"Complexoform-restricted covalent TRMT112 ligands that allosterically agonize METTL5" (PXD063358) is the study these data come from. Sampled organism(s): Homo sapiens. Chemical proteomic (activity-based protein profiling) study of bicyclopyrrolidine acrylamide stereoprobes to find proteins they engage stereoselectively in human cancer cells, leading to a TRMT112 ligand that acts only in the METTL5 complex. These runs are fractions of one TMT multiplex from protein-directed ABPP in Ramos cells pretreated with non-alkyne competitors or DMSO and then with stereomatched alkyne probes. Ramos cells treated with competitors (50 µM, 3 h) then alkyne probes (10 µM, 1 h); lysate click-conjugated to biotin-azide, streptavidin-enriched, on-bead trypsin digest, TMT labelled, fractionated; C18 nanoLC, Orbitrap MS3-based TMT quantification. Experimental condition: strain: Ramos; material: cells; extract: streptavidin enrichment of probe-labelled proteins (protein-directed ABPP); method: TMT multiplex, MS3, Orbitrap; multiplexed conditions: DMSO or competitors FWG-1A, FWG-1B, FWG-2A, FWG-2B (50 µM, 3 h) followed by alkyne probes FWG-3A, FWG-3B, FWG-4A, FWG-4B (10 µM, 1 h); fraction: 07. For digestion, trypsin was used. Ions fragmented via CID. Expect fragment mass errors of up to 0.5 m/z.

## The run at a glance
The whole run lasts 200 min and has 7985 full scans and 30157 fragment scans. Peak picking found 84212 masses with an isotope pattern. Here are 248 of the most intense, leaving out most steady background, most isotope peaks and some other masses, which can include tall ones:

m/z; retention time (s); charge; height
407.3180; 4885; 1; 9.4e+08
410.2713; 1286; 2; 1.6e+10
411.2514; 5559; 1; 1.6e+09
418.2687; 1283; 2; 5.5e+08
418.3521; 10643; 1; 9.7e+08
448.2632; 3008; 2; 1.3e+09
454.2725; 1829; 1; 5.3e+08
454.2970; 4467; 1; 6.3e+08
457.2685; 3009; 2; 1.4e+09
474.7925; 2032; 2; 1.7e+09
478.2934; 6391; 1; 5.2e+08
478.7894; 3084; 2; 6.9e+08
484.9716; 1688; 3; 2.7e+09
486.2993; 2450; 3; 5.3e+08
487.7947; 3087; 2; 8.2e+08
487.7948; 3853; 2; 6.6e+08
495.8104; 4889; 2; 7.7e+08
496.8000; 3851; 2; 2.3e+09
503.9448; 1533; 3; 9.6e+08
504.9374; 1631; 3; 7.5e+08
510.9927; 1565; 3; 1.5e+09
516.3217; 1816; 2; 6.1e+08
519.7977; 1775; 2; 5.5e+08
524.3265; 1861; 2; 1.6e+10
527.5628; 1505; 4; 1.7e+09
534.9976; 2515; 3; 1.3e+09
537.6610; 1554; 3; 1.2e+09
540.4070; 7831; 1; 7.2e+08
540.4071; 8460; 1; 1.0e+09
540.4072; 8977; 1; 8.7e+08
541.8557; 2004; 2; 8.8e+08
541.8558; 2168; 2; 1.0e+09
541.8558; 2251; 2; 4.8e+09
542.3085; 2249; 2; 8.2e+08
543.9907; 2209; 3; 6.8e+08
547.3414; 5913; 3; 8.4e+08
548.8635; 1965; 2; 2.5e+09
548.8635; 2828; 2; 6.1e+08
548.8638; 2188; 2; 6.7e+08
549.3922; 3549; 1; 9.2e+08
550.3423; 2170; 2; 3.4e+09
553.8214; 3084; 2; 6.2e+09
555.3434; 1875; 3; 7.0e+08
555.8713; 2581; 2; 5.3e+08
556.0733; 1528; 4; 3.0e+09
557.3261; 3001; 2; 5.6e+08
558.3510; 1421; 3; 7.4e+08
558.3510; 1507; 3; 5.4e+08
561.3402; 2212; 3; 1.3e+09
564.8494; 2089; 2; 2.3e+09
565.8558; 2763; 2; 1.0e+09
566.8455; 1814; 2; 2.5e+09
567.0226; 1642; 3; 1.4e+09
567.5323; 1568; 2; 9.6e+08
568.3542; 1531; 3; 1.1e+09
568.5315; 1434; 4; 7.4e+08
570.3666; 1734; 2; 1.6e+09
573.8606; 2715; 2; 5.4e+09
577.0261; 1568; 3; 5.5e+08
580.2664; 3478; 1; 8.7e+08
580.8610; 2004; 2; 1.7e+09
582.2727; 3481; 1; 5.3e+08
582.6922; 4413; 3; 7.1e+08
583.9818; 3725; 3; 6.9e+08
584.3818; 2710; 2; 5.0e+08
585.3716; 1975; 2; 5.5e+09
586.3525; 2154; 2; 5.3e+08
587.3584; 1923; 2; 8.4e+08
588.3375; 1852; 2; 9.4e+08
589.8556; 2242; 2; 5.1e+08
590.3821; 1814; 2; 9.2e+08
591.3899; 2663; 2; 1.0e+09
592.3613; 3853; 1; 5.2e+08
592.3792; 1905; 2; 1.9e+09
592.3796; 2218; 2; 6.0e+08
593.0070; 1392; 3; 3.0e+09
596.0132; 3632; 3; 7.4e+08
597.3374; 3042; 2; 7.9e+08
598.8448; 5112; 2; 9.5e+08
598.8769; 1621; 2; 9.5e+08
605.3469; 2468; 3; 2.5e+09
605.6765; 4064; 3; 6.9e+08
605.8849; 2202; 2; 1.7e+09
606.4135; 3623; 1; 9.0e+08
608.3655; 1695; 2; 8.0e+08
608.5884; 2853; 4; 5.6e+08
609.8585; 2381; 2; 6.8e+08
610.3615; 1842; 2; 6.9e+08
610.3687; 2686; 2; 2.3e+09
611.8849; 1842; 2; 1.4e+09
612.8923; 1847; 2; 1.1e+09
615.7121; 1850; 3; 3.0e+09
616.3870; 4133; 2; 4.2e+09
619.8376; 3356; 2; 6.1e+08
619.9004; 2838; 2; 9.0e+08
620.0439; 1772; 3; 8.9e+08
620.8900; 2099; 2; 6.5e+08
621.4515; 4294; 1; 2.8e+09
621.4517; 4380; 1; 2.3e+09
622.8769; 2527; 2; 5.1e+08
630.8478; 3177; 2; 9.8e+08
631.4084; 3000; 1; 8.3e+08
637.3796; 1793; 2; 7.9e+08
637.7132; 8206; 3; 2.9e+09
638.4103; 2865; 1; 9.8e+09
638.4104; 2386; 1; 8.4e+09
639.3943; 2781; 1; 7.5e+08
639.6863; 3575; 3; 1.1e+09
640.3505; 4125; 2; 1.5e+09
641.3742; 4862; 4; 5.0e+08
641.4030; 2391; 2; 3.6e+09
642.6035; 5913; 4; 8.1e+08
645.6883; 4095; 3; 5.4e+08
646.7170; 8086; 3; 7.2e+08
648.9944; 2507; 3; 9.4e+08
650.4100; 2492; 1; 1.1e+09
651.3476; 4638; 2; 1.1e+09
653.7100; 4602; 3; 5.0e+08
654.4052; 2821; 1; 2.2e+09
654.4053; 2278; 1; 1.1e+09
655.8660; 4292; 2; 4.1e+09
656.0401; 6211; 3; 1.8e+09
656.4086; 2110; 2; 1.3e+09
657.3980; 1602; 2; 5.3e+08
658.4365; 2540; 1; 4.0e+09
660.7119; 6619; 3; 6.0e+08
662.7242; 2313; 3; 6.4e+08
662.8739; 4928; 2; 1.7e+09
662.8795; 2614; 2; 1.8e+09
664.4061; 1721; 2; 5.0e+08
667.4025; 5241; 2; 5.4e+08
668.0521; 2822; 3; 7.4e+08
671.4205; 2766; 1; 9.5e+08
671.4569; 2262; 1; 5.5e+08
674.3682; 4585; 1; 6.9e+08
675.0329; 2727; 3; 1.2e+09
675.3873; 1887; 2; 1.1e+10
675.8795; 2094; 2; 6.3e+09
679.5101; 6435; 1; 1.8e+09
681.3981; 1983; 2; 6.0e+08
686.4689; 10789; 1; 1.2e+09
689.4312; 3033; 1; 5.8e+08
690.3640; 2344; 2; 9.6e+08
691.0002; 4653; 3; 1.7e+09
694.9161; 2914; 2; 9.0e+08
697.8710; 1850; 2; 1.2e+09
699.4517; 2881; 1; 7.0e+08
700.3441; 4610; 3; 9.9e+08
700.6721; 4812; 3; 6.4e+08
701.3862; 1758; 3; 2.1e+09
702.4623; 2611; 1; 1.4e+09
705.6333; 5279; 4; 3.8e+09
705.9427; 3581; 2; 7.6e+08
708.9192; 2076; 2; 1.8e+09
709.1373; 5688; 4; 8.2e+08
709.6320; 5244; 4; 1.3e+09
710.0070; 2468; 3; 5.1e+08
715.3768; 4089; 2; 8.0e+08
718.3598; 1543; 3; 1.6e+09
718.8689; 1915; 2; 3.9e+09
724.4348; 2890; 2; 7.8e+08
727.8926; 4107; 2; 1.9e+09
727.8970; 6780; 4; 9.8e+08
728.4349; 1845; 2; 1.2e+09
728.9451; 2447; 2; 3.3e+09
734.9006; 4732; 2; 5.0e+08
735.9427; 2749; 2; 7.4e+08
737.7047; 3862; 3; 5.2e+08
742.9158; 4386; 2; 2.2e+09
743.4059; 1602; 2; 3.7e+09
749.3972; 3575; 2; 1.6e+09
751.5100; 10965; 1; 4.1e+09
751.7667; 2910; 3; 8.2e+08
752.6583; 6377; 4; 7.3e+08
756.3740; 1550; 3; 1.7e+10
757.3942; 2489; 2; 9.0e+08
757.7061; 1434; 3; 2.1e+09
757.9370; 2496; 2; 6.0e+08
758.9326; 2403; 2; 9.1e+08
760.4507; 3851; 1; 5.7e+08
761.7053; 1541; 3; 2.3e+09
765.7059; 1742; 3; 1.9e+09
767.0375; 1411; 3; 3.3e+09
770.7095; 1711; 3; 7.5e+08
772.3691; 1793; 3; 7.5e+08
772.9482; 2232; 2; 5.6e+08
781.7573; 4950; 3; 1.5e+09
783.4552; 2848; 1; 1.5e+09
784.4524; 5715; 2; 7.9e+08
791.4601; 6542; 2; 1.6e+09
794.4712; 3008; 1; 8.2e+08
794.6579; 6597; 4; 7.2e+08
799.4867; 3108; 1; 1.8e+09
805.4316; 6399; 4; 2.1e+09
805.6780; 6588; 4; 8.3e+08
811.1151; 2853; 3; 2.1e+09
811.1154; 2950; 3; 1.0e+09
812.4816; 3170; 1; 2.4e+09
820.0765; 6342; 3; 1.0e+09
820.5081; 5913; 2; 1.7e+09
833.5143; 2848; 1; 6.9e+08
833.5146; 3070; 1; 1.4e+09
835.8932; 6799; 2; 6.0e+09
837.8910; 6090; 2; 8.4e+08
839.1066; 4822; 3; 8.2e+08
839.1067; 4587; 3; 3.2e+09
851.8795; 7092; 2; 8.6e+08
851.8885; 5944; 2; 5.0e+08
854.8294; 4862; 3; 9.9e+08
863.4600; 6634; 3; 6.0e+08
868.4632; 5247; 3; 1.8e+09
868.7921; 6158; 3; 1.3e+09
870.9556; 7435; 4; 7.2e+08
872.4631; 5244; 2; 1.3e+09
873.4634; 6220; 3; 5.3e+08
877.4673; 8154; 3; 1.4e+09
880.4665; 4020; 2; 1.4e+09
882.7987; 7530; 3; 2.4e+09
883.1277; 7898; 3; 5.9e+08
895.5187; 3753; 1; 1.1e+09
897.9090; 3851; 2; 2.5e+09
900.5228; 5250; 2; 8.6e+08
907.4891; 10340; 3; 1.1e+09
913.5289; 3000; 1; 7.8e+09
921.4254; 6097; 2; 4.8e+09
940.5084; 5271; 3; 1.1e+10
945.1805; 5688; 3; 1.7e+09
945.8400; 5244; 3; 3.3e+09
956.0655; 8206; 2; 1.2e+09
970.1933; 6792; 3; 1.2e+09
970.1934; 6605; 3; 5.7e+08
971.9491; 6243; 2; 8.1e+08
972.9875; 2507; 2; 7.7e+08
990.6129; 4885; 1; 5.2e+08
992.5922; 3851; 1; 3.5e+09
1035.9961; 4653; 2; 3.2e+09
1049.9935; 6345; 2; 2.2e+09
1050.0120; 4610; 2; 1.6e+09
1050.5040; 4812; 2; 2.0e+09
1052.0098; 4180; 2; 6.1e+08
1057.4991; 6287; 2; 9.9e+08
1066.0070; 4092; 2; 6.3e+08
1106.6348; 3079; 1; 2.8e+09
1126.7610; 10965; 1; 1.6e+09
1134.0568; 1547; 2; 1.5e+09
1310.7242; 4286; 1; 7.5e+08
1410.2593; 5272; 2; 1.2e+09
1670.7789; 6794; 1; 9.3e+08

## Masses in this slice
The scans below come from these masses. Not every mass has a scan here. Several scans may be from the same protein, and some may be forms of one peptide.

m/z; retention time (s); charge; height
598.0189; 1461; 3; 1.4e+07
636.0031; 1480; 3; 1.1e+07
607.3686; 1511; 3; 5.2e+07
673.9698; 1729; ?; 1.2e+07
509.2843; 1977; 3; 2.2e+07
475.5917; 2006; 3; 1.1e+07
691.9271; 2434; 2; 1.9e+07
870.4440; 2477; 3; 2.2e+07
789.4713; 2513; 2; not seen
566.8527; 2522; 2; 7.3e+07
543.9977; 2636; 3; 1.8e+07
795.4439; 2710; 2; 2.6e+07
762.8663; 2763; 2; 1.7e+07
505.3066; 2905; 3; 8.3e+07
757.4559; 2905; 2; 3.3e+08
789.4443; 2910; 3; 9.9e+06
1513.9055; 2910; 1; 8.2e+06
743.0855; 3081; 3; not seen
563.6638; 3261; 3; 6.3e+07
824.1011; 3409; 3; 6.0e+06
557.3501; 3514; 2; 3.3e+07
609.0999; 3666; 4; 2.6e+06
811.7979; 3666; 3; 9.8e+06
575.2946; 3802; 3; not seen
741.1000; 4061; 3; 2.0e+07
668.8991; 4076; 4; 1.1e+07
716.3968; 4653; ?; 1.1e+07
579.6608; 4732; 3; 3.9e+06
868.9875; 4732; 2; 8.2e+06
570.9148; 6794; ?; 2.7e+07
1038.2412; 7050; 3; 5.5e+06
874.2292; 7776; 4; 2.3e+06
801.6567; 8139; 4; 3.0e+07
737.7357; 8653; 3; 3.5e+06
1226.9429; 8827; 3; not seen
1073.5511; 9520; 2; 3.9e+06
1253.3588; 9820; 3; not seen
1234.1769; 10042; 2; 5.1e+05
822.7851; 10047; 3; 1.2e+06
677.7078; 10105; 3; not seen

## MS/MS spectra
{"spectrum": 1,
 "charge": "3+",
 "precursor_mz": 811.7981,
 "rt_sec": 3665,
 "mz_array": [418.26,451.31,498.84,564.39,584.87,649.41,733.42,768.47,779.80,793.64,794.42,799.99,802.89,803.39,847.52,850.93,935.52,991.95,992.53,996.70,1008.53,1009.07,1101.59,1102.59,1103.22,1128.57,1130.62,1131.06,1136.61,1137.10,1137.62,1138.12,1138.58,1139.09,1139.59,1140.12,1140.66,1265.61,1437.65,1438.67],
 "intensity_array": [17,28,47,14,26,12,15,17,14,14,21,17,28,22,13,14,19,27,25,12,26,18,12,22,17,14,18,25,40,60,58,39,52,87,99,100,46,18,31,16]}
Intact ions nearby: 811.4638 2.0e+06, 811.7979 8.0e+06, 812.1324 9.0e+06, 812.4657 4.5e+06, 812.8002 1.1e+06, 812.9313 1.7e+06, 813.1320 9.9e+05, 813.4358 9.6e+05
Fragment ions:
451.31 → y1 +K(+304.21)
564.39 → y2 +L
996.70 → y3 +K(+304.21)
498.84 → y3^2
584.87 → y5^2 +GD
649.41 → y6^2 +E
794.42 → y8^2 +C(+57.02)E
850.93 → y9^2 +N
1008.53 → y12^2 +TTI
418.26 → b1 +(+304.21)-L
733.42 → b4 +TTI
847.52 → b5 +N
1136.61 → b7 +C(+57.02)E
1265.61 → b8 +E
1437.65 → b10 +GD
935.52 → b11^2 +K(+304.21)
991.95 → b12^2 +L
1438.67 → b10 13C
Putative IDs:
- (+304.21)-LTTINC(+57.02)EEGDK(+304.21)LK(+304.21) (99%)
From: Gamma-interferon-inducible protein 16 (IFI16, Q16666)

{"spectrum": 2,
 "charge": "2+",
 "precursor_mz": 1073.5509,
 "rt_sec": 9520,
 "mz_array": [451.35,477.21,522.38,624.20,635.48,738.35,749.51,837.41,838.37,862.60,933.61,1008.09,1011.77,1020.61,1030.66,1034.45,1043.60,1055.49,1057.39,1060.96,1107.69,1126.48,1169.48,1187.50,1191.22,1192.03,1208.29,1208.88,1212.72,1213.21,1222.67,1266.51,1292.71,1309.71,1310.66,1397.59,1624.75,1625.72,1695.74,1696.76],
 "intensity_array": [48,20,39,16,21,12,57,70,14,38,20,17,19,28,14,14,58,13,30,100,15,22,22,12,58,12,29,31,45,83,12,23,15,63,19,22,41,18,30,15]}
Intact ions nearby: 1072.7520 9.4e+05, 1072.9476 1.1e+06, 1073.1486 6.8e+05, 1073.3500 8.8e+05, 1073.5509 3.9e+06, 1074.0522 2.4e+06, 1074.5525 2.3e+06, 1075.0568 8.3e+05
Fragment ions: nothing assigned
Putative IDs: no reliable match

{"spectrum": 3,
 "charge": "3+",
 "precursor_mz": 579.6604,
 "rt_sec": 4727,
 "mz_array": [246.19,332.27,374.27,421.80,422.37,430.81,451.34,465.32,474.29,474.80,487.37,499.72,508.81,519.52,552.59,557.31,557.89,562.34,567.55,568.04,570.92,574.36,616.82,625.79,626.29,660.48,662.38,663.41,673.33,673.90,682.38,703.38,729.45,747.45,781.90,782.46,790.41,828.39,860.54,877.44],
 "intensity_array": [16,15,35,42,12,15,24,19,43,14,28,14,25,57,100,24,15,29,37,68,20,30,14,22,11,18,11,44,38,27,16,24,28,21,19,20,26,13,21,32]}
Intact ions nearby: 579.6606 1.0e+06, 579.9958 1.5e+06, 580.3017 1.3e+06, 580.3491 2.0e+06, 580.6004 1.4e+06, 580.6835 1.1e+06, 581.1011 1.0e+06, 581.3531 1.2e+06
Fragment ions:
246.19 → y2 +AR
374.27 → y3 +Q
487.37 → y4 +L
574.36 → y5 +S
703.38 → y6 +E
790.41 → y7 +S
877.44 → y8 +S
660.48 → b3 +(+304.21)-ELL
747.45 → b4 +S
860.54 → b5 +I
474.29 → b6^2 +S
625.79 → b9^2 +SES
682.38 → b10^2 +L
781.90 → b12^2 +QA
557.31 → y5-17
729.45 → b4-18
465.32 → b6-18^2
508.81 → b7-18^2
616.82 → b9-18^2
673.33 → b10-18^2
Putative IDs:
- (+304.21)-ELLSISSESLQAR (99%)
From: Suppressor of IKBKE 1 (SIKE1, Q9BRV8)

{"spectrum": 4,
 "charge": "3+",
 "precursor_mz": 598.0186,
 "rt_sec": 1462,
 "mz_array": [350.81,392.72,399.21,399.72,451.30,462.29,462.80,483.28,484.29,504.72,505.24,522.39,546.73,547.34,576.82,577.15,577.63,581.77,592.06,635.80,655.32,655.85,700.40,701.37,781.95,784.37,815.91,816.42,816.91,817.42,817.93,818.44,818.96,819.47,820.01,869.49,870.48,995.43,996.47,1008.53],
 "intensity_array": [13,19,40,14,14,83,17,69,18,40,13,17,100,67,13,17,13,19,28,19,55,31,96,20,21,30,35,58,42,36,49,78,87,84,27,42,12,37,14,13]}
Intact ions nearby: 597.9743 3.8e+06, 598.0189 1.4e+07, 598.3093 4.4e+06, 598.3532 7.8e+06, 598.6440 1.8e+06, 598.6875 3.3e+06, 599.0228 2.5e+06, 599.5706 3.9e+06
Fragment ions:
451.30 → y1 +K(+304.21)
522.39 → y2 +A
869.49 → y5 +SME
462.29 → b3^2 +(+304.21)-K(+304.21)AD
635.80 → b6^2 +SME
505.24 → y2-17
592.06 → parent-18^3
870.48 → y5 13C
Putative IDs:
- (+304.21)-K(+304.21)ADSMEAK(+304.21) (95%)
From: Rho GTPase-activating protein 30 (ARHGAP30, Q7Z6I6)

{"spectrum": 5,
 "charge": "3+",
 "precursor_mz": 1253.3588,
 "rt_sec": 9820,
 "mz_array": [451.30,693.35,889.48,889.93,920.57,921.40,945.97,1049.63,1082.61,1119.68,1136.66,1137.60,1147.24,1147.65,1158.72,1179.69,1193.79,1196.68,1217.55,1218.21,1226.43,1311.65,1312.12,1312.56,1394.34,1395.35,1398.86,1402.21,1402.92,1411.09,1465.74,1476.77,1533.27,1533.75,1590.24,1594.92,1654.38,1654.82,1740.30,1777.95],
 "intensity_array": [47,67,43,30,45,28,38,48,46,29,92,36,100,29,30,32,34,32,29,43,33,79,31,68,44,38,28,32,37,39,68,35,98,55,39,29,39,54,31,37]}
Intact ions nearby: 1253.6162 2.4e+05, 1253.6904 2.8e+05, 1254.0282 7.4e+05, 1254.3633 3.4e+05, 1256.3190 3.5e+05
Fragment ions:
451.30 → y1 +K(+304.21)
693.35 → y3 +LE
920.57 → y5 +NI
1049.63 → y6 +E
1136.66 → y7 +S
1465.74 → y10 +SEI
1594.92 → y11 +E
1777.95 → b11
889.48 → b11^2
945.97 → b12^2 +L
1082.61 → b14^2 +C(+57.02)L
1147.24 → b15^2 +E
1311.65 → b18^2 +SEI
1476.77 → b21^2 +SEN
1533.27 → b22^2 +I
1590.24 → b23^2 +L
1654.82 → b24^2 +E
1119.68 → y7-17
921.40 → y5 13C
1137.60 → y7 13C
Putative IDs:
- (+304.21)-K(+304.21)LENTGIEANVLC(+57.02)LESEISENILEK(+304.21) (90%)
From: Protein SCAF11 (SCAF11, Q99590)

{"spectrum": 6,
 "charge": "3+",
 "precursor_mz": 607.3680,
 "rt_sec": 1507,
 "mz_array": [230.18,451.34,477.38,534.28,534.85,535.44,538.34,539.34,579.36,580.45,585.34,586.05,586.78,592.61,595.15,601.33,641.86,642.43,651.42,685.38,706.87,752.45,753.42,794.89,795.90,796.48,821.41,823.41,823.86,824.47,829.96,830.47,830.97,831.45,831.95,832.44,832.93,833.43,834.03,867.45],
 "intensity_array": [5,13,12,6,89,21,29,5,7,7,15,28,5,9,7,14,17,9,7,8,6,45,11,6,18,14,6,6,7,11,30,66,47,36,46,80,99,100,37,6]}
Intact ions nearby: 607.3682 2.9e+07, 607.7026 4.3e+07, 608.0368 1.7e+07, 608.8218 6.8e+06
Fragment ions:
451.34 → y1 +K(+304.21)
538.34 → y2 +S
651.42 → y3 +I
752.45 → y4 +T
867.45 → y5 +D
824.47 → b2 +(+304.21)-K(+304.21)S
477.38 → b3^2 +E
534.85 → b4^2 +D
585.34 → b5^2 +T
641.86 → b6^2 +I
685.38 → b7^2 +S
796.48 → a2
601.33 → parent-18^3
539.34 → y2 13C
753.42 → y4 13C
Putative IDs:
- (+304.21)-K(+304.21)SEDTISK(+304.21) (99%)
From: Gamma-interferon-inducible protein 16 (IFI16, Q16666)

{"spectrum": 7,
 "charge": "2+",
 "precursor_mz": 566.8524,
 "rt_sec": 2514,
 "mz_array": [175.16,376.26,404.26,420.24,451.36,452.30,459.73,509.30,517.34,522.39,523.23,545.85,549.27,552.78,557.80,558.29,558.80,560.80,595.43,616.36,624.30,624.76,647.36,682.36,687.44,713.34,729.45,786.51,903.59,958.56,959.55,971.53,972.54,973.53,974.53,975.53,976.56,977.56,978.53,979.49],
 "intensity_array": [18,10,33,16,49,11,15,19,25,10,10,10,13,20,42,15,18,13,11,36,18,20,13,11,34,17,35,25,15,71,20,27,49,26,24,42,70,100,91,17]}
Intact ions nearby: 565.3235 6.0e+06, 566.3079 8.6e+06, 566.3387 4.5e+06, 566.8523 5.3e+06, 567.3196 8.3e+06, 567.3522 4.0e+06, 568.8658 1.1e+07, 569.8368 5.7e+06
Fragment ions:
175.16 → y1 +R
616.36 → y6
729.45 → y7 +I
404.26 → b1 +(+304.21)-V
687.44 → b4 +IVA
786.51 → b5 +V
958.56 → b7 +GD
376.26 → a1
517.34 → b2 or y5
557.80 → parent-18^2
959.55 → b7 13C
Putative IDs:
- (+304.21)-VIVAVGDR (99%)
From: Nuclear pore membrane glycoprotein 210 (NUP210, Q8TEM1)

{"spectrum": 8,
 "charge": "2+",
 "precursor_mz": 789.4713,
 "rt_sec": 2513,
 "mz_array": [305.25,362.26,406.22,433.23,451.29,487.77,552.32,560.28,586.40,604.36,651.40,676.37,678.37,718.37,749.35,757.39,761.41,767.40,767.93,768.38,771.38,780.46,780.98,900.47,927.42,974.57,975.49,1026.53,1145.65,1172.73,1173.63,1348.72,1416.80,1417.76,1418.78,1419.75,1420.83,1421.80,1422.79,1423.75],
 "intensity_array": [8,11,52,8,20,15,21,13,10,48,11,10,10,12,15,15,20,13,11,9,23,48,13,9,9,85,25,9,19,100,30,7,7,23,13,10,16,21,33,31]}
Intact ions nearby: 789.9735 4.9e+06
Fragment ions:
451.29 → y1 +K(+304.21)
552.32 → y2 +T
651.40 → y3 +V
974.57 → y6 +PPE
487.77 → y6^2
1172.73 → y8 +PT
406.22 → b1 +(+304.21)-T
604.36 → b3 +PT
927.42 → b6 +PPE
1026.53 → b7 +V
433.23 → y1-18
586.40 → b3-18
975.49 → y6 13C
1173.63 → y8 13C
Putative IDs:
- (+304.21)-TPTPPEVTK(+304.21) (99%)
From: Spindle and kinetochore-associated protein 3 (SKA3, Q8IX90)

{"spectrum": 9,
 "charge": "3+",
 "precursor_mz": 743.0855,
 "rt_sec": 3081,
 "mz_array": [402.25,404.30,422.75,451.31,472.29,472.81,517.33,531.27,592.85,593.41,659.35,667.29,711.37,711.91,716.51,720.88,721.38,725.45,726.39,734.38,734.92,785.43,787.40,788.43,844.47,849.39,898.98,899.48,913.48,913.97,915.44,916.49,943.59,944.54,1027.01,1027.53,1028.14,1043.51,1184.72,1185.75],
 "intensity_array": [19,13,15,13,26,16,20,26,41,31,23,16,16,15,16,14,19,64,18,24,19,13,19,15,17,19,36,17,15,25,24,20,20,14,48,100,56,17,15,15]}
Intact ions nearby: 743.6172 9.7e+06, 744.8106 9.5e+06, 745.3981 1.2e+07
Fragment ions:
402.25 → y3 +QVR
531.27 → y4 +E
659.35 → y5 +Q
787.40 → y6 +Q
915.44 → y7 +Q
1043.51 → y8 +Q
404.30 → b1 +(+304.21)-V
517.33 → b2 +I
716.51 → b4 +AQ
844.47 → b5 +Q
943.59 → b6 +V
1184.72 → b8 +QL
592.85 → b8^2
721.38 → b10^2 +QQ
785.43 → b11^2 +Q
913.97 → b13^2 +QE
1027.53 → b15^2 +QV
711.91 → b10-18^2
944.54 → b6 13C
Putative IDs:
- (+304.21)-VIAQQVQLQQQQEQVR (99%)
From: Transcription factor AP-4 (TFAP4, Q01664)

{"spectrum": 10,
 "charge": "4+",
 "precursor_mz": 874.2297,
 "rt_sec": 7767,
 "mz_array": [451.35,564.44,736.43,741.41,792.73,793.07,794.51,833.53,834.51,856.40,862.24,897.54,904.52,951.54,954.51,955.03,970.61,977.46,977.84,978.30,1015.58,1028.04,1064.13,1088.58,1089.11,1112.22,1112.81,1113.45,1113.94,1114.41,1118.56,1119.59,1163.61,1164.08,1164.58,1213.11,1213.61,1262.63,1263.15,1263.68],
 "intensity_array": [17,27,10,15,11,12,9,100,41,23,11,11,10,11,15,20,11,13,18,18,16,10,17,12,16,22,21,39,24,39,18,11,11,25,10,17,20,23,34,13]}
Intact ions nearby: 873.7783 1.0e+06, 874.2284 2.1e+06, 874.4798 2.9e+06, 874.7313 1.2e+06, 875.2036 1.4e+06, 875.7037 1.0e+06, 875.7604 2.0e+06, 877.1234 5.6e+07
Fragment ions:
451.35 → y1 +K(+304.21)
564.44 → y2 +L
736.43 → y4 +GD
833.53 → y5 +P
970.61 → y6 +H
793.07 → y16^3
741.41 → b4
904.52 → b5 +Y
1118.56 → b7 +VD
954.51 → b11^2
1028.04 → b12^2 +F
1163.61 → b15^2 +AAE
1213.11 → b16^2 +V
1263.15 → b17^2 +V
977.84 → b21^3
834.51 → y5 13C
1119.59 → b7 13C
Putative IDs:
- (+304.21)-TYTAYVDLEK(+304.21)DFAAEVVHPGDLK(+304.21) (99%)
From: Tyrosine--tRNA ligase, cytoplasmic (YARS1, P54577)

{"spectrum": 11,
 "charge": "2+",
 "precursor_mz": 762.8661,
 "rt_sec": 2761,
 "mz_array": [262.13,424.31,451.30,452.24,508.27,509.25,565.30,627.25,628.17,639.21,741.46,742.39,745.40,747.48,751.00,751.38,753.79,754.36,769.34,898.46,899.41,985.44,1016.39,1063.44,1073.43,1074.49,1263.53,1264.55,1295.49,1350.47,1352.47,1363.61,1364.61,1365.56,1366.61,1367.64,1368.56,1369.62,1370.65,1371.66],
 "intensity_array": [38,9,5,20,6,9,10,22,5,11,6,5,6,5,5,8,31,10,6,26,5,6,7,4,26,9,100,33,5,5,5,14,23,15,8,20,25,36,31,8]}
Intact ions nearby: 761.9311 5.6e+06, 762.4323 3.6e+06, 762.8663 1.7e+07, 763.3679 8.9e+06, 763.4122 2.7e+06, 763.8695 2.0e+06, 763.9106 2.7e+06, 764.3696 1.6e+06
Fragment ions:
262.13 → y2 +SR
627.25 → y5 +SYD
1016.39 → y8 +PYE
1073.43 → y9 +G
452.24 → b1 +(+304.21)-F
509.25 → b2 +G
769.34 → b4 +PY
898.46 → b5 +E
985.44 → b6 +S
1263.53 → b8 +YD
1350.47 → b9 +S
451.30 → y7-18^2
751.38 → b4-18
424.31 → a1
741.46 → a4
753.79 → parent-18^2
628.17 → y5 13C
899.41 → b5 13C
1074.49 → y9 13C
1264.55 → b8 13C
Putative IDs:
- (+304.21)-FGPYESYDSR (99%)
From: DBIRD complex subunit ZNF326 (ZNF326, Q5BKZ1)

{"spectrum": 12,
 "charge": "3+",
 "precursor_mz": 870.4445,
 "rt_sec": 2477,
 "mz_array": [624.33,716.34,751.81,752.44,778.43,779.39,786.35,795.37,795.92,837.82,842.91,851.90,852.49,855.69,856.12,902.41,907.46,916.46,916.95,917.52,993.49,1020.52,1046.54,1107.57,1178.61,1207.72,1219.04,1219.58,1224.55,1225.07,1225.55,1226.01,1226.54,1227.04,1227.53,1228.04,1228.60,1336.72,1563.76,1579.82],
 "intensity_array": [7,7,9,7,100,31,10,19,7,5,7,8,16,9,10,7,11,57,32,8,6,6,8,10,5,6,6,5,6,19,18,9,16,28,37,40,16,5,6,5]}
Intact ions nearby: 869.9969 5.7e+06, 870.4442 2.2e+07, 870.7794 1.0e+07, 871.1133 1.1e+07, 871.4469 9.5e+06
Fragment ions:
624.33 → y6
778.43 → y8 +PG
907.46 → y9 +E
1020.52 → y10 +L
1107.57 → y11 +S
1178.61 → y12 +A
1563.76 → y15 +PQC(+57.02)
716.34 → b10^2
751.81 → b11^2 +A
795.37 → b12^2 +S
851.90 → b13^2 +L
916.46 → b14^2 +E
993.49 → b16^2 +PG
786.35 → b12-18^2
842.91 → b13-18^2
1046.54 → b7 or y20^2
779.39 → y8 13C
Putative IDs:
- (+304.21)-GRPGLC(+57.02)TPQC(+57.02)ASLEPGPPAPSR (90%)
From: Peroxisomal leader peptide-processing protease (TYSND1, Q2T9J0)

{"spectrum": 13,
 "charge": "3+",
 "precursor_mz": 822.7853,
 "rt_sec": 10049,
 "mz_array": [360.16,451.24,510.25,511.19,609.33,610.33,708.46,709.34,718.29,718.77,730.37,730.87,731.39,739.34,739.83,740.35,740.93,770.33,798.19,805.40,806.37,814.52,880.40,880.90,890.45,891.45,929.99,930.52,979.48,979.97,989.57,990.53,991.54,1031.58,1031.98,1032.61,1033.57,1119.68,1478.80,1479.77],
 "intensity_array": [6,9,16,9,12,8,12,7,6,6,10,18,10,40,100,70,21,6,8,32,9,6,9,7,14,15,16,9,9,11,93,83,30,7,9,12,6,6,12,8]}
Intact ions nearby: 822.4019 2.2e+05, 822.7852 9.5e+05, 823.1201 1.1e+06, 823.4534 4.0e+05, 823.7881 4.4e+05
Fragment ions:
510.25 → y4
609.33 → y5 +V
708.46 → y6 +V
1031.58 → y9 +PLL
739.83 → y13^2
890.45 → b5
989.57 → b6 +V
718.29 → b10^2
880.40 → b13^2 +PLL
929.99 → b14^2 +V
979.48 → b15^2 +V
730.37 → y13-18^2
814.52 → b12-18^2
Putative IDs:
- (+304.21)-LLDDEVPFDSPLLVVYATR (90%)
From: BLOC-2 complex member HPS5 (HPS5, Q9UPZ3)

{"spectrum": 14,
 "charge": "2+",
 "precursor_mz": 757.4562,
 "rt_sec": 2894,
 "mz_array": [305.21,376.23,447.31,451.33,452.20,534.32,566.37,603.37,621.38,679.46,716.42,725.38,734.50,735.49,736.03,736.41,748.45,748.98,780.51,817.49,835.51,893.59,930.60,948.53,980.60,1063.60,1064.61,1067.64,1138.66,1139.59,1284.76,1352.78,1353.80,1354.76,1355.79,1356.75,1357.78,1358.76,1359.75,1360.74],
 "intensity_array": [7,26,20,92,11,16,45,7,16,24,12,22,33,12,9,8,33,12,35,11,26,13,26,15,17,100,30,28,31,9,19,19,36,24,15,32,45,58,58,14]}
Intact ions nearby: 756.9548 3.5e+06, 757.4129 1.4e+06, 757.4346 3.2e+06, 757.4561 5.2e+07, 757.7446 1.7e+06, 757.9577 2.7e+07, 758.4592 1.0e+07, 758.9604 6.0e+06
Fragment ions:
451.33 → y1 +K(+304.21)
566.37 → y2 +D
679.46 → y3 +I
780.51 → y4 +T
893.59 → y5 +L
980.60 → y6 +S
1067.64 → y7 +S
1138.66 → y8 +A
376.23 → b1 +(+304.21)-A
447.31 → b2 +A
534.32 → b3 +S
621.38 → b4 +S
734.50 → b5 +L
835.51 → b6 +T
948.53 → b7 +I
1063.60 → b8 +D
603.37 → b4-18
716.42 → b5-18
817.49 → b6-18
930.60 → b7-18
748.45 → parent-18^2
452.20 → y1 13C
735.49 → b5 13C
1064.61 → b8 13C
1139.59 → y8 13C
Putative IDs:
- (+304.21)-AASSLTIDK(+304.21) (99%)
From: POU domain class 2-associating factor 1 (POU2AF1, Q16633)

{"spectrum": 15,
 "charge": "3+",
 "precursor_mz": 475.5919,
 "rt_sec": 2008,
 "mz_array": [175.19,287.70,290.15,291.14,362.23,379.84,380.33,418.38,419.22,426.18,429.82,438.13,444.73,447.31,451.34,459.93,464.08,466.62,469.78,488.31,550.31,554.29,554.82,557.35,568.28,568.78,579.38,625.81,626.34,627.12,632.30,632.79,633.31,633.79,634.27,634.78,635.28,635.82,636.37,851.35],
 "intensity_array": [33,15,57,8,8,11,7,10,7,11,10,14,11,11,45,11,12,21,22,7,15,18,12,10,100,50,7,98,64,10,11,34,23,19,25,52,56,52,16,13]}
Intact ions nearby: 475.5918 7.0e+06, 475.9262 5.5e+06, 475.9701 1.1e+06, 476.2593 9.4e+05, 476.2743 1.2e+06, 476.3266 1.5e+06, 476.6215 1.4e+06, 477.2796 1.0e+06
Fragment ions:
175.19 → y1 +R
290.15 → y2 +D
550.31 → y4 +ME
851.35 → y7 +PGF
426.18 → y7^2
418.38 → b1 +(+304.21)-L
287.70 → b2^2 +R
438.13 → b5^2 +PGF
568.28 → b7^2 +ME
625.81 → b8^2 +D
557.35 → b2-17
469.78 → parent-18^3
Putative IDs:
- (+304.21)-LRPGFMEDR (90%)
From: DBIRD complex subunit ZNF326 (ZNF326, Q5BKZ1)

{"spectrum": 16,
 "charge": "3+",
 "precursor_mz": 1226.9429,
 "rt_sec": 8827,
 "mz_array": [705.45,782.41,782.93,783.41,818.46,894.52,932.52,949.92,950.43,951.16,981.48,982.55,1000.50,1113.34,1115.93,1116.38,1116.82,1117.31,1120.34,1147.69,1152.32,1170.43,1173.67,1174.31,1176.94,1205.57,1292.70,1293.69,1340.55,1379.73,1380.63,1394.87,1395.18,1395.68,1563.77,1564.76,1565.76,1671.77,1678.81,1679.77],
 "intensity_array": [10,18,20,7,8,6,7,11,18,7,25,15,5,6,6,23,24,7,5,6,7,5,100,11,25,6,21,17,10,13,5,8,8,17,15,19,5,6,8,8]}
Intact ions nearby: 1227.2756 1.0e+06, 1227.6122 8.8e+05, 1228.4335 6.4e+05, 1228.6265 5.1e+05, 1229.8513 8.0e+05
Fragment ions:
894.52 → y7
981.48 → y8 +S
1292.70 → y11 +PTI
1379.73 → y12 +S
1563.77 → y14 +PS
782.41 → y14^2
1678.81 → y15 +D
705.45 → b4
818.46 → b5 +L
932.52 → b6 +N
1395.68 → b10
1671.77 → b12 +FE
949.92 → b14^2 +NL
1000.50 → b15^2 +T
982.55 → y8 13C
1293.69 → y11 13C
1380.63 → y12 13C
1679.77 → y15 13C
Putative IDs:
- (+304.21)-TSLVLNSDTC(+57.02)FENLTDPSSPTISSYENLLR picked at isotope +1 (90%)
From: Spindle and kinetochore-associated protein 3 (SKA3, Q8IX90)

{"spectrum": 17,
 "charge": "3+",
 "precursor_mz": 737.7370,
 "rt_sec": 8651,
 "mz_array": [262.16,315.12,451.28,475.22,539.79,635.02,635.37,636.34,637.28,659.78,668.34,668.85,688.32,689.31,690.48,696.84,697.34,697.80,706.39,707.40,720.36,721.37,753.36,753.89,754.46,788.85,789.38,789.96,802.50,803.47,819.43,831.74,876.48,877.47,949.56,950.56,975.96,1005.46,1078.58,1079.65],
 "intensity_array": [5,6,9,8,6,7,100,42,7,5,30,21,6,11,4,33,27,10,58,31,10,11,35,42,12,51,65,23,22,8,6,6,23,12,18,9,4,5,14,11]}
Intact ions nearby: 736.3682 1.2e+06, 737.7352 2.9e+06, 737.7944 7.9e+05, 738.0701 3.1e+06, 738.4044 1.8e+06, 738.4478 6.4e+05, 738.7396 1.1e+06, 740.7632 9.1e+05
Fragment ions:
262.16 → y2 +SR
635.37 → y5 +PYL
706.39 → y6 +A
819.43 → y7 +L
876.48 → y8 +G
1005.46 → y9 +E
802.50 → b5
949.56 → b6 +F
1078.58 → b7 +E
539.79 → b7^2
668.34 → b9^2 +QE
696.84 → b10^2 +G
753.89 → b11^2 +L
789.38 → b12^2 +A
689.31 → b4 or y6-17
636.34 → y5 13C
707.40 → y6 13C
803.47 → b5 13C
877.47 → y8 13C
950.56 → b6 13C
1079.65 → b7 13C
Putative IDs:
- (+304.21)-AALELFEQEGLAPYLSR (99%)
From: Bifunctional ligase/repressor BirA (birA, P06709, Escherichia coli), a common contaminant

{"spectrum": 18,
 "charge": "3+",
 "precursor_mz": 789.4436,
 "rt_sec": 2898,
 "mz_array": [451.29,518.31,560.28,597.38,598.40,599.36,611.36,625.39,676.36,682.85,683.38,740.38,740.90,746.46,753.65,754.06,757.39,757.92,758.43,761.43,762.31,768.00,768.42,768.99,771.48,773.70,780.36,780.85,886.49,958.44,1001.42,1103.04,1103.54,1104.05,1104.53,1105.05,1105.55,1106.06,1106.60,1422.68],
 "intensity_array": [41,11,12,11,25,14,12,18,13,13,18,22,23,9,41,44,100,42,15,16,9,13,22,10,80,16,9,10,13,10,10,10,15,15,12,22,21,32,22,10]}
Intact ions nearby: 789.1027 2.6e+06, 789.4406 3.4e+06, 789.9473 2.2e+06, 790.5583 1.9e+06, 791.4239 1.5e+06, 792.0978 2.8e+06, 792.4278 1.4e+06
Fragment ions:
451.29 → y1 +K(+304.21)
611.36 → y2 +C(+57.02)
886.49 → y4 +QF
1001.42 → y5 +D
518.31 → b4^2
625.39 → b6^2 +VD
683.38 → b7^2 +D
740.90 → b8^2 +D
958.44 → b11^2 +QFC(+57.02)
Putative IDs:
- (+304.21)-K(+304.21)AVQVDDDQFC(+57.02)K(+304.21) picked at isotope +1 (90%)
From: Suppressor of IKBKE 1 (SIKE1, Q9BRV8)

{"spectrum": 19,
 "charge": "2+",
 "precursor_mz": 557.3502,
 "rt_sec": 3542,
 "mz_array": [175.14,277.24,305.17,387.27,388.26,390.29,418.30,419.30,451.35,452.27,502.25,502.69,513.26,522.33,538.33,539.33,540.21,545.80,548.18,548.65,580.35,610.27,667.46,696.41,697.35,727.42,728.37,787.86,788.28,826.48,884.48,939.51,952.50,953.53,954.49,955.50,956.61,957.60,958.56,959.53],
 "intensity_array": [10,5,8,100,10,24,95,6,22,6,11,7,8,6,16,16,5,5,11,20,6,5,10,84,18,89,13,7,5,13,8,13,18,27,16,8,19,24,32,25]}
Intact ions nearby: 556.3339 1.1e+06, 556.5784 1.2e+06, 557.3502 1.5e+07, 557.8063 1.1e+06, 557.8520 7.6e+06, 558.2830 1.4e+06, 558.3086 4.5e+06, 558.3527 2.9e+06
Fragment ions:
175.14 → y1 +R
387.27 → y3 +VL
502.25 → y4 +D
696.41 → y6 +PP
418.30 → b1 +(+304.21)-L
727.42 → b4 +PPD
826.48 → b5 +V
939.51 → b6 +L
390.29 → a1
548.65 → parent-18^2
388.26 → y3 13C
419.30 → b1 13C
697.35 → y6 13C
728.37 → b4 13C
Putative IDs:
- (+304.21)-LPPDVLR (75%)
From: DNA-dependent protein kinase catalytic subunit (PRKDC, P78527), if the peptide is right

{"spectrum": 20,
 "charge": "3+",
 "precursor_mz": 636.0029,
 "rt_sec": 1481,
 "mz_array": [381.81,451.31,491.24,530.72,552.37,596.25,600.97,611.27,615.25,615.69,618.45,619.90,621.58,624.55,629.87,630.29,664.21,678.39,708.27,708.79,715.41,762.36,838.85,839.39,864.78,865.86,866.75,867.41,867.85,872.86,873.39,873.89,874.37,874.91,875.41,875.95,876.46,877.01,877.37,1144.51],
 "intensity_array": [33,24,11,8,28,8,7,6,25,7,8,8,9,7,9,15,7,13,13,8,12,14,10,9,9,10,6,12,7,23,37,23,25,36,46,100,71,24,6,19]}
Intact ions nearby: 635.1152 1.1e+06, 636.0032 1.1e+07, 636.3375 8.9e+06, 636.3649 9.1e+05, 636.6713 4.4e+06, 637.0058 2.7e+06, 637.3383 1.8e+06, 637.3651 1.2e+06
Fragment ions:
451.31 → y1 +K(+304.21)
552.37 → y2 +T
715.41 → y3 +Y
1144.51 → y7
708.27 → y9^2 +RD
491.24 → b2 +(+304.21)-AD
762.36 → b4 +RD
381.81 → b4^2
530.72 → b7^2 +PSN
596.25 → b8^2 +M
Putative IDs:
- (+304.21)-ADRDPSNMYTK(+304.21) (99%)
From: UDP-N-acetylglucosamine transferase subunit ALG14 (ALG14, Q96F25)

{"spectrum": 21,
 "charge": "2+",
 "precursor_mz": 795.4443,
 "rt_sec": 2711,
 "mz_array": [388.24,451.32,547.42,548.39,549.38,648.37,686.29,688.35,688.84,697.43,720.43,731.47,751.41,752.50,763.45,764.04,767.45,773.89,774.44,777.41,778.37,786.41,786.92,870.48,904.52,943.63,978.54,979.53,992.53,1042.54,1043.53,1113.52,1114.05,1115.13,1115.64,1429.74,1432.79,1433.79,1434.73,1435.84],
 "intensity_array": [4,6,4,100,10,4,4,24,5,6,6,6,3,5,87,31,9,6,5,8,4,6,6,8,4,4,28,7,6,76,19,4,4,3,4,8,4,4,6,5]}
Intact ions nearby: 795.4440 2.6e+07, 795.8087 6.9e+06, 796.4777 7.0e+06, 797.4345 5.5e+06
Fragment ions:
451.32 → y1 +K(+304.21)
548.39 → y2 +P
720.43 → y4 +GD
904.52 → y6 +AL
686.29 → b3 +(+304.21)-M(+15.99)YA
870.48 → b5 +AL
1042.54 → b7 +GD
786.41 → parent-18^2
549.38 → y2 13C
1043.53 → b7 13C
Putative IDs:
- (+304.21)-M(+15.99)YAALGDPK(+304.21) (98%)
From: DNA-dependent protein kinase catalytic subunit (PRKDC, P78527)

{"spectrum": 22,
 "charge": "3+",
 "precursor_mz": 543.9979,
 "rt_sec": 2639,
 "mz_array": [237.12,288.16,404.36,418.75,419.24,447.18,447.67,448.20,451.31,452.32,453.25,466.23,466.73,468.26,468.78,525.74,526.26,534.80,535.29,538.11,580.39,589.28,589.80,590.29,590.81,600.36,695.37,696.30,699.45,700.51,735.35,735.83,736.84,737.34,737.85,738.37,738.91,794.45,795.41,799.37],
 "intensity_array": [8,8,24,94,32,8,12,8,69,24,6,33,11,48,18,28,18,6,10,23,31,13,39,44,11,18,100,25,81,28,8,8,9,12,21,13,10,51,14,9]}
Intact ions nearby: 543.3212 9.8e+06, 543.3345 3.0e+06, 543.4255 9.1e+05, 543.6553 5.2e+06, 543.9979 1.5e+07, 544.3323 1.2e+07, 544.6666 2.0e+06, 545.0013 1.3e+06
Fragment ions:
451.31 → y1 +K(+304.21)
580.39 → y2 +E
695.37 → y3 +D
794.45 → y4 +V
466.23 → y5^2 +H
404.36 → b1 +(+304.21)-V
600.36 → b3 +PV
699.45 → b4 +V
418.75 → b5^2 +H
468.26 → b6^2 +V
525.74 → b7^2 +D
590.29 → b8^2 +E
538.11 → parent-18^3
452.32 → y1 13C
696.30 → y3 13C
700.51 → b4 13C
795.41 → y4 13C
Putative IDs:
- (+304.21)-VPVVHVDEK(+304.21) (99%)
From: Nuclear pore membrane glycoprotein 210 (NUP210, Q8TEM1)

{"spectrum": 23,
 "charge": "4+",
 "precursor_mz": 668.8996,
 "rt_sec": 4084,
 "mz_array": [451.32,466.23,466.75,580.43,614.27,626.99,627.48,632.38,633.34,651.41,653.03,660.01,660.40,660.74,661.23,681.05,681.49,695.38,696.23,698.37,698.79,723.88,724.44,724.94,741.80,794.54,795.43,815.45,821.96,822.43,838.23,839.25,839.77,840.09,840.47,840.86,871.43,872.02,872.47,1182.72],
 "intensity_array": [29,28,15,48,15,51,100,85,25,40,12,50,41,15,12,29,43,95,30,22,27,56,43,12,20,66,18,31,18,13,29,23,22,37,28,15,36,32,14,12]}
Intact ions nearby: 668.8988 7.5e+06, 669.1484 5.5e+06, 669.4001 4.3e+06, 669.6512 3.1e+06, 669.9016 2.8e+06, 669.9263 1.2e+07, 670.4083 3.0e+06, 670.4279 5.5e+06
Relative to scan 22, this peptide measures about 1042.60 Da heavier. The peaks in common include that scan's y1, y2, y3, y4 and y5^2.
Fragment ions:
451.32 → y1 +K(+304.21)
580.43 → y2 +E
695.38 → y3 +D
794.54 → y4 +V
466.23 → y5^2 +H
681.05 → y13^3
632.38 → b3 +(+304.21)-VLD
723.88 → b8^2
821.96 → b10^2 +PV
871.43 → b11^2 +V
660.40 → b13^3 +HV
614.27 → y8^2 or b3-18
633.34 → b3 13C
696.23 → y3 13C
795.43 → y4 13C
Putative IDs:
- (+304.21)-VLDGPEK(+304.21)VPVVHVDEK(+304.21) (99%)
From: Nuclear pore membrane glycoprotein 210 (NUP210, Q8TEM1)

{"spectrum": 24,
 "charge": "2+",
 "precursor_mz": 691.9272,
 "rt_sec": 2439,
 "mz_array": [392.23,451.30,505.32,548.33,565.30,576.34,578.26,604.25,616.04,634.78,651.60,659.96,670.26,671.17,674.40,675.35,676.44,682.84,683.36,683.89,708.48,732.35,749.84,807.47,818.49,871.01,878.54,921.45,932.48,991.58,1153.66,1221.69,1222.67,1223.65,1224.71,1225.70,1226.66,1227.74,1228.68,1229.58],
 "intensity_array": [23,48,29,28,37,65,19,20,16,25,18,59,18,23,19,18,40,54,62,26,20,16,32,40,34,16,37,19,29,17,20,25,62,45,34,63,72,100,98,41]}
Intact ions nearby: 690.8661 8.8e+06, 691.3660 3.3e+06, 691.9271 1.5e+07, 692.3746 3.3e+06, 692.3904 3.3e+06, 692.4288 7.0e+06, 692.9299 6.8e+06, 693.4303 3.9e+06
Fragment ions:
451.30 → y1 +K(+304.21)
565.30 → y2 +N
807.47 → y4 +IE
878.54 → y5 +A
991.58 → y6 +I
392.23 → b1 +(+304.21)-S
505.32 → b2 +I
576.34 → b3 +A
818.49 → b5 +IE
932.48 → b6 +N
548.33 → a3 or y2-17
683.36 → parent-18^2
Putative IDs:
- (+304.21)-SIAIENK(+304.21) (70%)
From: Zinc finger protein 281 (ZNF281, Q9Y2X9), if the peptide is right

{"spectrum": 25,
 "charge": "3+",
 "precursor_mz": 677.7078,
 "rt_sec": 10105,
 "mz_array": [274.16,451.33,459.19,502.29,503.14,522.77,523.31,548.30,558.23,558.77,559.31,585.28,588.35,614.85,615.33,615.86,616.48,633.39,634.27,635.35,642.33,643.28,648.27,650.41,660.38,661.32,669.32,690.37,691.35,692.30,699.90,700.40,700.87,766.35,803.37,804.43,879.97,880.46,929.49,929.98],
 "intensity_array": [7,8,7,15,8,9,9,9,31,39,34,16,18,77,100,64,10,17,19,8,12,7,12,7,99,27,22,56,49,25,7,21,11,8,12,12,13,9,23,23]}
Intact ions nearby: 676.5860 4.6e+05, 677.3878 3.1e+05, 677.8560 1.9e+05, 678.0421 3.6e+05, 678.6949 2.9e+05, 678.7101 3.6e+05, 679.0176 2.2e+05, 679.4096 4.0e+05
Fragment ions:
274.16 → y2 +VR
502.29 → y4 +DL
633.39 → y5 +M
690.37 → y6 +G
803.37 → y7 +L
459.19 → y8^2 +L
558.23 → b8^2
614.85 → b9^2 +L
699.90 → b11^2 +LG
929.49 → b15^2
Putative IDs:
- (+304.21)-EPAAEIEALLGMDLVR (99%)
From: Secernin-1 (SCRN1, Q12765)

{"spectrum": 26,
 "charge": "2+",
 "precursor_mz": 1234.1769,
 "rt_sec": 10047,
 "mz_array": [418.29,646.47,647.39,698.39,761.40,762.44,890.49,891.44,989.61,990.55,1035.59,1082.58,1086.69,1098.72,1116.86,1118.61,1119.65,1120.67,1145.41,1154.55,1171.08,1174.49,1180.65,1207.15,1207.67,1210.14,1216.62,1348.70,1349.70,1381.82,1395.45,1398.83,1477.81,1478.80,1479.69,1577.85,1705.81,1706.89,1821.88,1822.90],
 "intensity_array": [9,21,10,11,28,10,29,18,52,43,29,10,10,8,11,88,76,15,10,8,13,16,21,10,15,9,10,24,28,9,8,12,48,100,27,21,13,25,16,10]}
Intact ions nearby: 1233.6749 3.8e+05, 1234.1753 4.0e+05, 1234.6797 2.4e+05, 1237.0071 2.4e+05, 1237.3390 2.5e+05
Fragment ions:
1118.61 → y10
1477.81 → y13 +PFD
1705.81 → y15 +EV
418.29 → b1 +(+304.21)-L
646.47 → b3 +LD
761.40 → b4 +D
890.49 → b5 +E
989.61 → b6 +V
1086.69 → b7 +P
1348.70 → b9 +FD
1216.62 → y11-17 or b8-17
647.39 → b3 13C
762.44 → b4 13C
891.44 → b5 13C
1119.65 → y10 13C
Putative IDs:
- (+304.21)-LLDDEVPFDSPLLVVYATR picked at isotope +1 (90%)
From: BLOC-2 complex member HPS5 (HPS5, Q9UPZ3)

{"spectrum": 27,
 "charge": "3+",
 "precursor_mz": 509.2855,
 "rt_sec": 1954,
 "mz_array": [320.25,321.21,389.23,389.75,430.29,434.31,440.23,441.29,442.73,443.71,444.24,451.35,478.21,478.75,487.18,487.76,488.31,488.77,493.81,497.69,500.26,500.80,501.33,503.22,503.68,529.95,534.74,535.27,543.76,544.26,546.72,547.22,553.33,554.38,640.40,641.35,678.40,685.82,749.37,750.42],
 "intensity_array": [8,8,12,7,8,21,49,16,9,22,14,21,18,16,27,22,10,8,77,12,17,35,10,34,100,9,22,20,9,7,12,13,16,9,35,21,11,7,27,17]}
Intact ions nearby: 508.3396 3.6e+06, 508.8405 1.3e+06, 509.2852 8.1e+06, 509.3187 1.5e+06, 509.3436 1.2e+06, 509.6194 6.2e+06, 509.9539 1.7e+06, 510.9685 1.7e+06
Fragment ions:
440.23 → y4
553.33 → y5 +L
640.40 → y6 +S
389.23 → y7^2 +H
546.72 → y10^2 +PFA
434.31 → b1 +(+304.21)-E
678.40 → b3 +PF
749.37 → b4 +A
443.71 → b5^2 +H
487.18 → b6^2 +S
543.76 → b7^2 +L
441.29 → y4 13C
750.42 → b4 13C
Putative IDs:
- (+304.21)-EPFAHSLPPAR (99%)
From: Probable ribonuclease ZC3H12D (ZC3H12D, A2A288)

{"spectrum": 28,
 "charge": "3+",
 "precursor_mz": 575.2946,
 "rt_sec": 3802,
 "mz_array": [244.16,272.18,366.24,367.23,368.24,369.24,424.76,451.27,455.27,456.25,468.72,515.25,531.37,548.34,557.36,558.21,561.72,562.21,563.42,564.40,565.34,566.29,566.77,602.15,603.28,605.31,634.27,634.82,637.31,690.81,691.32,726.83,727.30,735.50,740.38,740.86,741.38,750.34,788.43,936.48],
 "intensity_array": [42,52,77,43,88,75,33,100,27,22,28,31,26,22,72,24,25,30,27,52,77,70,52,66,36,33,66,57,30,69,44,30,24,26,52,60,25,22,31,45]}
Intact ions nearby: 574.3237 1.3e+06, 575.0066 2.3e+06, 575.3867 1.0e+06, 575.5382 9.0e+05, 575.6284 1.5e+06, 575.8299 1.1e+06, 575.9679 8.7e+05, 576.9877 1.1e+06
Fragment ions:
272.18 → y2 +PR
515.25 → y4 +DQ
602.15 → y5 +S
788.43 → y6 +W
750.34 → b4
936.48 → b6 +GE
468.72 → b6^2
562.21 → b7^2 +W
605.31 → b8^2 +S
726.83 → b10^2 +DQ
Putative IDs:
- (+304.21)-AVQFGEWSDQPR (90%)
From: Lysine-specific demethylase 9 (RSBN1, Q5VWQ0)

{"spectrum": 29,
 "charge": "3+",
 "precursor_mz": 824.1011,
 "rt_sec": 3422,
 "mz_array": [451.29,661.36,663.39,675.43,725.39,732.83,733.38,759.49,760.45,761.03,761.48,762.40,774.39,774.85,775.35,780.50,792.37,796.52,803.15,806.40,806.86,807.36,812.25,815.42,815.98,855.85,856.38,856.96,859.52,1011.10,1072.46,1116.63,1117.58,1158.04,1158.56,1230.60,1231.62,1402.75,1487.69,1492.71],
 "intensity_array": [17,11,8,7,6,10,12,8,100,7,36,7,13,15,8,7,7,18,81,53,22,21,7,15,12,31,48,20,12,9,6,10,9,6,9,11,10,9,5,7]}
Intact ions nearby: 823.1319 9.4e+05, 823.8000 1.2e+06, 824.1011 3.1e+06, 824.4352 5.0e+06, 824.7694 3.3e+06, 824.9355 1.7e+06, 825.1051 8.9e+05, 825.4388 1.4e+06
Fragment ions:
451.29 → y1 +K(+304.21)
663.39 → y3 +PD
760.45 → y4 +P
859.52 → y5 +V
675.43 → b4
1116.63 → b7 +YYD
1230.60 → b8 +N
732.83 → b10^2 +PH
806.40 → b11^2 +M(+15.99)
856.38 → b12^2 +V
1231.62 → b8 13C
Putative IDs:
- (+304.21)-SIAVYYDNPHM(+15.99)VPPDK(+304.21) (99%)
From: Testis-expressed protein 264 (TEX264, Q9Y6I9)

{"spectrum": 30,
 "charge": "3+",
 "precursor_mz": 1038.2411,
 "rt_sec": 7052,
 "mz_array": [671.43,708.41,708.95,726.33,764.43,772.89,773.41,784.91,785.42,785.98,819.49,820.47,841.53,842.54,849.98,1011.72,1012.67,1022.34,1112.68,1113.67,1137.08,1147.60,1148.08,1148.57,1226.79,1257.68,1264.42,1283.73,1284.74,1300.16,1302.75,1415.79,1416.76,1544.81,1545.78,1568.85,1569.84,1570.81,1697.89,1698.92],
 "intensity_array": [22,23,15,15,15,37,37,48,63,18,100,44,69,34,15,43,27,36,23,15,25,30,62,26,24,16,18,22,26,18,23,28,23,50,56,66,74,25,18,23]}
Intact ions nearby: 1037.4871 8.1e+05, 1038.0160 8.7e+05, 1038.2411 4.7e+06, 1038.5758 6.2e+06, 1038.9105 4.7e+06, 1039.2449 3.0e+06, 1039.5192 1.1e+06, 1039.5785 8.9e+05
Fragment ions:
671.43 → y7
841.53 → y9 +GL
1011.72 → y11 +GI
1112.68 → y12 +T
1226.79 → y13 +N
1283.73 → y14 +G
1568.85 → y17 +PTS
785.42 → y17^2
1697.89 → y18 +E
1148.08 → y24^2
819.49 → b5
1302.75 → b10
1415.79 → b11 +I
708.41 → b11^2
1544.81 → b12 +E
772.89 → b12^2
1137.08 → b20^2
1284.74 → b10-18
820.47 → b5 13C
842.54 → y9 13C
1012.67 → y11 13C
1113.67 → y12 13C
1416.76 → b11 13C
1545.78 → b12 13C
1569.84 → y17 13C
1698.92 → y18 13C
Putative IDs:
- DGTLK(+304.21)PGDTIIEPTSGNTGIGLALAAAVR (90%)
From: Cystathionine beta-synthase (CBS, P35520)

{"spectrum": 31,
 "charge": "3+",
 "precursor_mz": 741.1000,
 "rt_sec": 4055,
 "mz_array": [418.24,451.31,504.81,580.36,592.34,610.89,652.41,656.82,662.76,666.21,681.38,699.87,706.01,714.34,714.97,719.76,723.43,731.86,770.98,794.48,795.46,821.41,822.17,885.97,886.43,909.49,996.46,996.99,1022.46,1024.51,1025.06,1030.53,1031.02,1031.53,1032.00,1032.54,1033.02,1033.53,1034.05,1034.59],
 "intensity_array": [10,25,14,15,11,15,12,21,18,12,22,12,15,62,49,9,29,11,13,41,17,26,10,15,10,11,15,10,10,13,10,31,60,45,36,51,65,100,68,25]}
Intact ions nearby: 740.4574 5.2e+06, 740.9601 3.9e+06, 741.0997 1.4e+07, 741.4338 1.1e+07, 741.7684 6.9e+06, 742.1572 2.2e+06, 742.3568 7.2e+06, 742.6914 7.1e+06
Fragment ions:
451.31 → y1 +K(+304.21)
580.36 → y2 +E
681.38 → y3 +T
794.48 → y4 +L
909.49 → y5 +D
592.34 → b5^2
656.82 → b6^2 +E
714.34 → b7^2 +D
770.98 → b8^2 +L
821.41 → b9^2 +T
885.97 → b10^2 +E
795.46 → y4 13C
Putative IDs:
- (+304.21)-GFLK(+304.21)EEDLTEK(+304.21) (99%)
From: Cystathionine beta-synthase (CBS, P35520)

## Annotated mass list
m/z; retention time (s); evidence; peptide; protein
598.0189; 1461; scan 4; (+304.21)-K(+304.21)ADSMEAK(+304.21); ARHGAP30
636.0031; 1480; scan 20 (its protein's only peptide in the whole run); (+304.21)-ADRDPSNMYTK(+304.21); ALG14 (rests on one peptide)
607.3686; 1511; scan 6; (+304.21)-K(+304.21)SEDTISK(+304.21); IFI16
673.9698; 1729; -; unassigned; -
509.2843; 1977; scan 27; (+304.21)-EPFAHSLPPAR; ZC3H12D
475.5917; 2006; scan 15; (+304.21)-LRPGFMEDR; ZNF326
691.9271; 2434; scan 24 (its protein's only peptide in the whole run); (+304.21)-SIAIENK(+304.21) (uncertain); ZNF281, if the peptide is right (rests on one peptide)
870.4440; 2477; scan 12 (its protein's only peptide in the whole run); (+304.21)-GRPGLC(+57.02)TPQC(+57.02)ASLEPGPPAPSR; TYSND1 (rests on one peptide)
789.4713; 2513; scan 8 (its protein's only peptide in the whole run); (+304.21)-TPTPPEVTK(+304.21); SKA3 (rests on one peptide)
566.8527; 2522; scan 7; (+304.21)-VIVAVGDR; NUP210
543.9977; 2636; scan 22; (+304.21)-VPVVHVDEK(+304.21); NUP210
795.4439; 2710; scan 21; (+304.21)-M(+15.99)YAALGDPK(+304.21); PRKDC
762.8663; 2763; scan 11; (+304.21)-FGPYESYDSR; ZNF326
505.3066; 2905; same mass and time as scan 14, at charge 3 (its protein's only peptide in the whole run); (+304.21)-AASSLTIDK(+304.21); POU2AF1 (rests on one peptide)
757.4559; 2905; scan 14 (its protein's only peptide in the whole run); (+304.21)-AASSLTIDK(+304.21); POU2AF1 (rests on one peptide)
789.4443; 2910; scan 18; (+304.21)-K(+304.21)AVQVDDDQFC(+57.02)K(+304.21) picked at isotope +1; SIKE1
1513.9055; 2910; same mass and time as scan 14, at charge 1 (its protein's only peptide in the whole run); (+304.21)-AASSLTIDK(+304.21); POU2AF1 (rests on one peptide)
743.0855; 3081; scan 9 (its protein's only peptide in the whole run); (+304.21)-VIAQQVQLQQQQEQVR; TFAP4 (rests on one peptide)
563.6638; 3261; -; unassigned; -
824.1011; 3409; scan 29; (+304.21)-SIAVYYDNPHM(+15.99)VPPDK(+304.21); TEX264
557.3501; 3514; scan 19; (+304.21)-LPPDVLR (uncertain); PRKDC, if the peptide is right
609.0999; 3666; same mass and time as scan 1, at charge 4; (+304.21)-LTTINC(+57.02)EEGDK(+304.21)LK(+304.21); IFI16
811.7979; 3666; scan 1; (+304.21)-LTTINC(+57.02)EEGDK(+304.21)LK(+304.21); IFI16
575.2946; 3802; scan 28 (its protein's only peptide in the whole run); (+304.21)-AVQFGEWSDQPR; RSBN1 (rests on one peptide)
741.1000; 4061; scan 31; (+304.21)-GFLK(+304.21)EEDLTEK(+304.21); CBS
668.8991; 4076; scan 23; (+304.21)-VLDGPEK(+304.21)VPVVHVDEK(+304.21); NUP210
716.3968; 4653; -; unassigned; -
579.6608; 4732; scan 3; (+304.21)-ELLSISSESLQAR; SIKE1
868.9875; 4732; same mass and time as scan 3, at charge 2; (+304.21)-ELLSISSESLQAR; SIKE1
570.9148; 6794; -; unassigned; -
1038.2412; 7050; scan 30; DGTLK(+304.21)PGDTIIEPTSGNTGIGLALAAAVR; CBS
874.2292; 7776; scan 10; (+304.21)-TYTAYVDLEK(+304.21)DFAAEVVHPGDLK(+304.21); YARS1
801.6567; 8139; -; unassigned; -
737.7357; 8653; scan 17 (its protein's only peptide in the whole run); (+304.21)-AALELFEQEGLAPYLSR; birA of Escherichia coli, a contaminant (rests on one peptide)
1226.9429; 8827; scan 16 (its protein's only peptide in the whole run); (+304.21)-TSLVLNSDTC(+57.02)FENLTDPSSPTISSYENLLR picked at isotope +1; SKA3 (rests on one peptide)
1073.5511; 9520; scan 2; unassigned; -
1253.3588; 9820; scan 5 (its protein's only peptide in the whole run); (+304.21)-K(+304.21)LENTGIEANVLC(+57.02)LESEISENILEK(+304.21); SCAF11 (rests on one peptide)
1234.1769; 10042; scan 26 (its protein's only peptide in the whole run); (+304.21)-LLDDEVPFDSPLLVVYATR picked at isotope +1; HPS5 (rests on one peptide)
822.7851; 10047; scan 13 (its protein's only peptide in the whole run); (+304.21)-LLDDEVPFDSPLLVVYATR; HPS5 (rests on one peptide)
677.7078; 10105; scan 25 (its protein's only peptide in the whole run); (+304.21)-EPAAEIEALLGMDLVR; SCRN1 (rests on one peptide)

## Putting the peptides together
- Scans 1 and 6: 2 peptides of Gamma-interferon-inducible protein 16 (IFI16, Q16666). These scans cover residues 444-451 and 722-734 of its 785 residues.
- Scans 3 and 18: 2 peptides of Suppressor of IKBKE 1 (SIKE1, Q9BRV8). These scans cover residues 154-165 and 182-194 of its 207 residues.
- Scans 7, 22 and 23: 3 peptides of Nuclear pore membrane glycoprotein 210 (NUP210, Q8TEM1). These scans cover residues 1322-1337 and 1577-1584 of its 1887 residues.
- Scans 8 and 16: 2 peptides of Spindle and kinetochore-associated protein 3 (SKA3, Q8IX90). These scans cover residues 328-366 of its 412 residues.
- Scans 11 and 15: 2 peptides of DBIRD complex subunit ZNF326 (ZNF326, Q5BKZ1). These scans cover residues 71-80 and 141-149 of its 582 residues.
- Scans 30 and 31: 2 peptides of Cystathionine beta-synthase (CBS, P35520). These scans cover residues 133-161 and 395-405 of its 551 residues.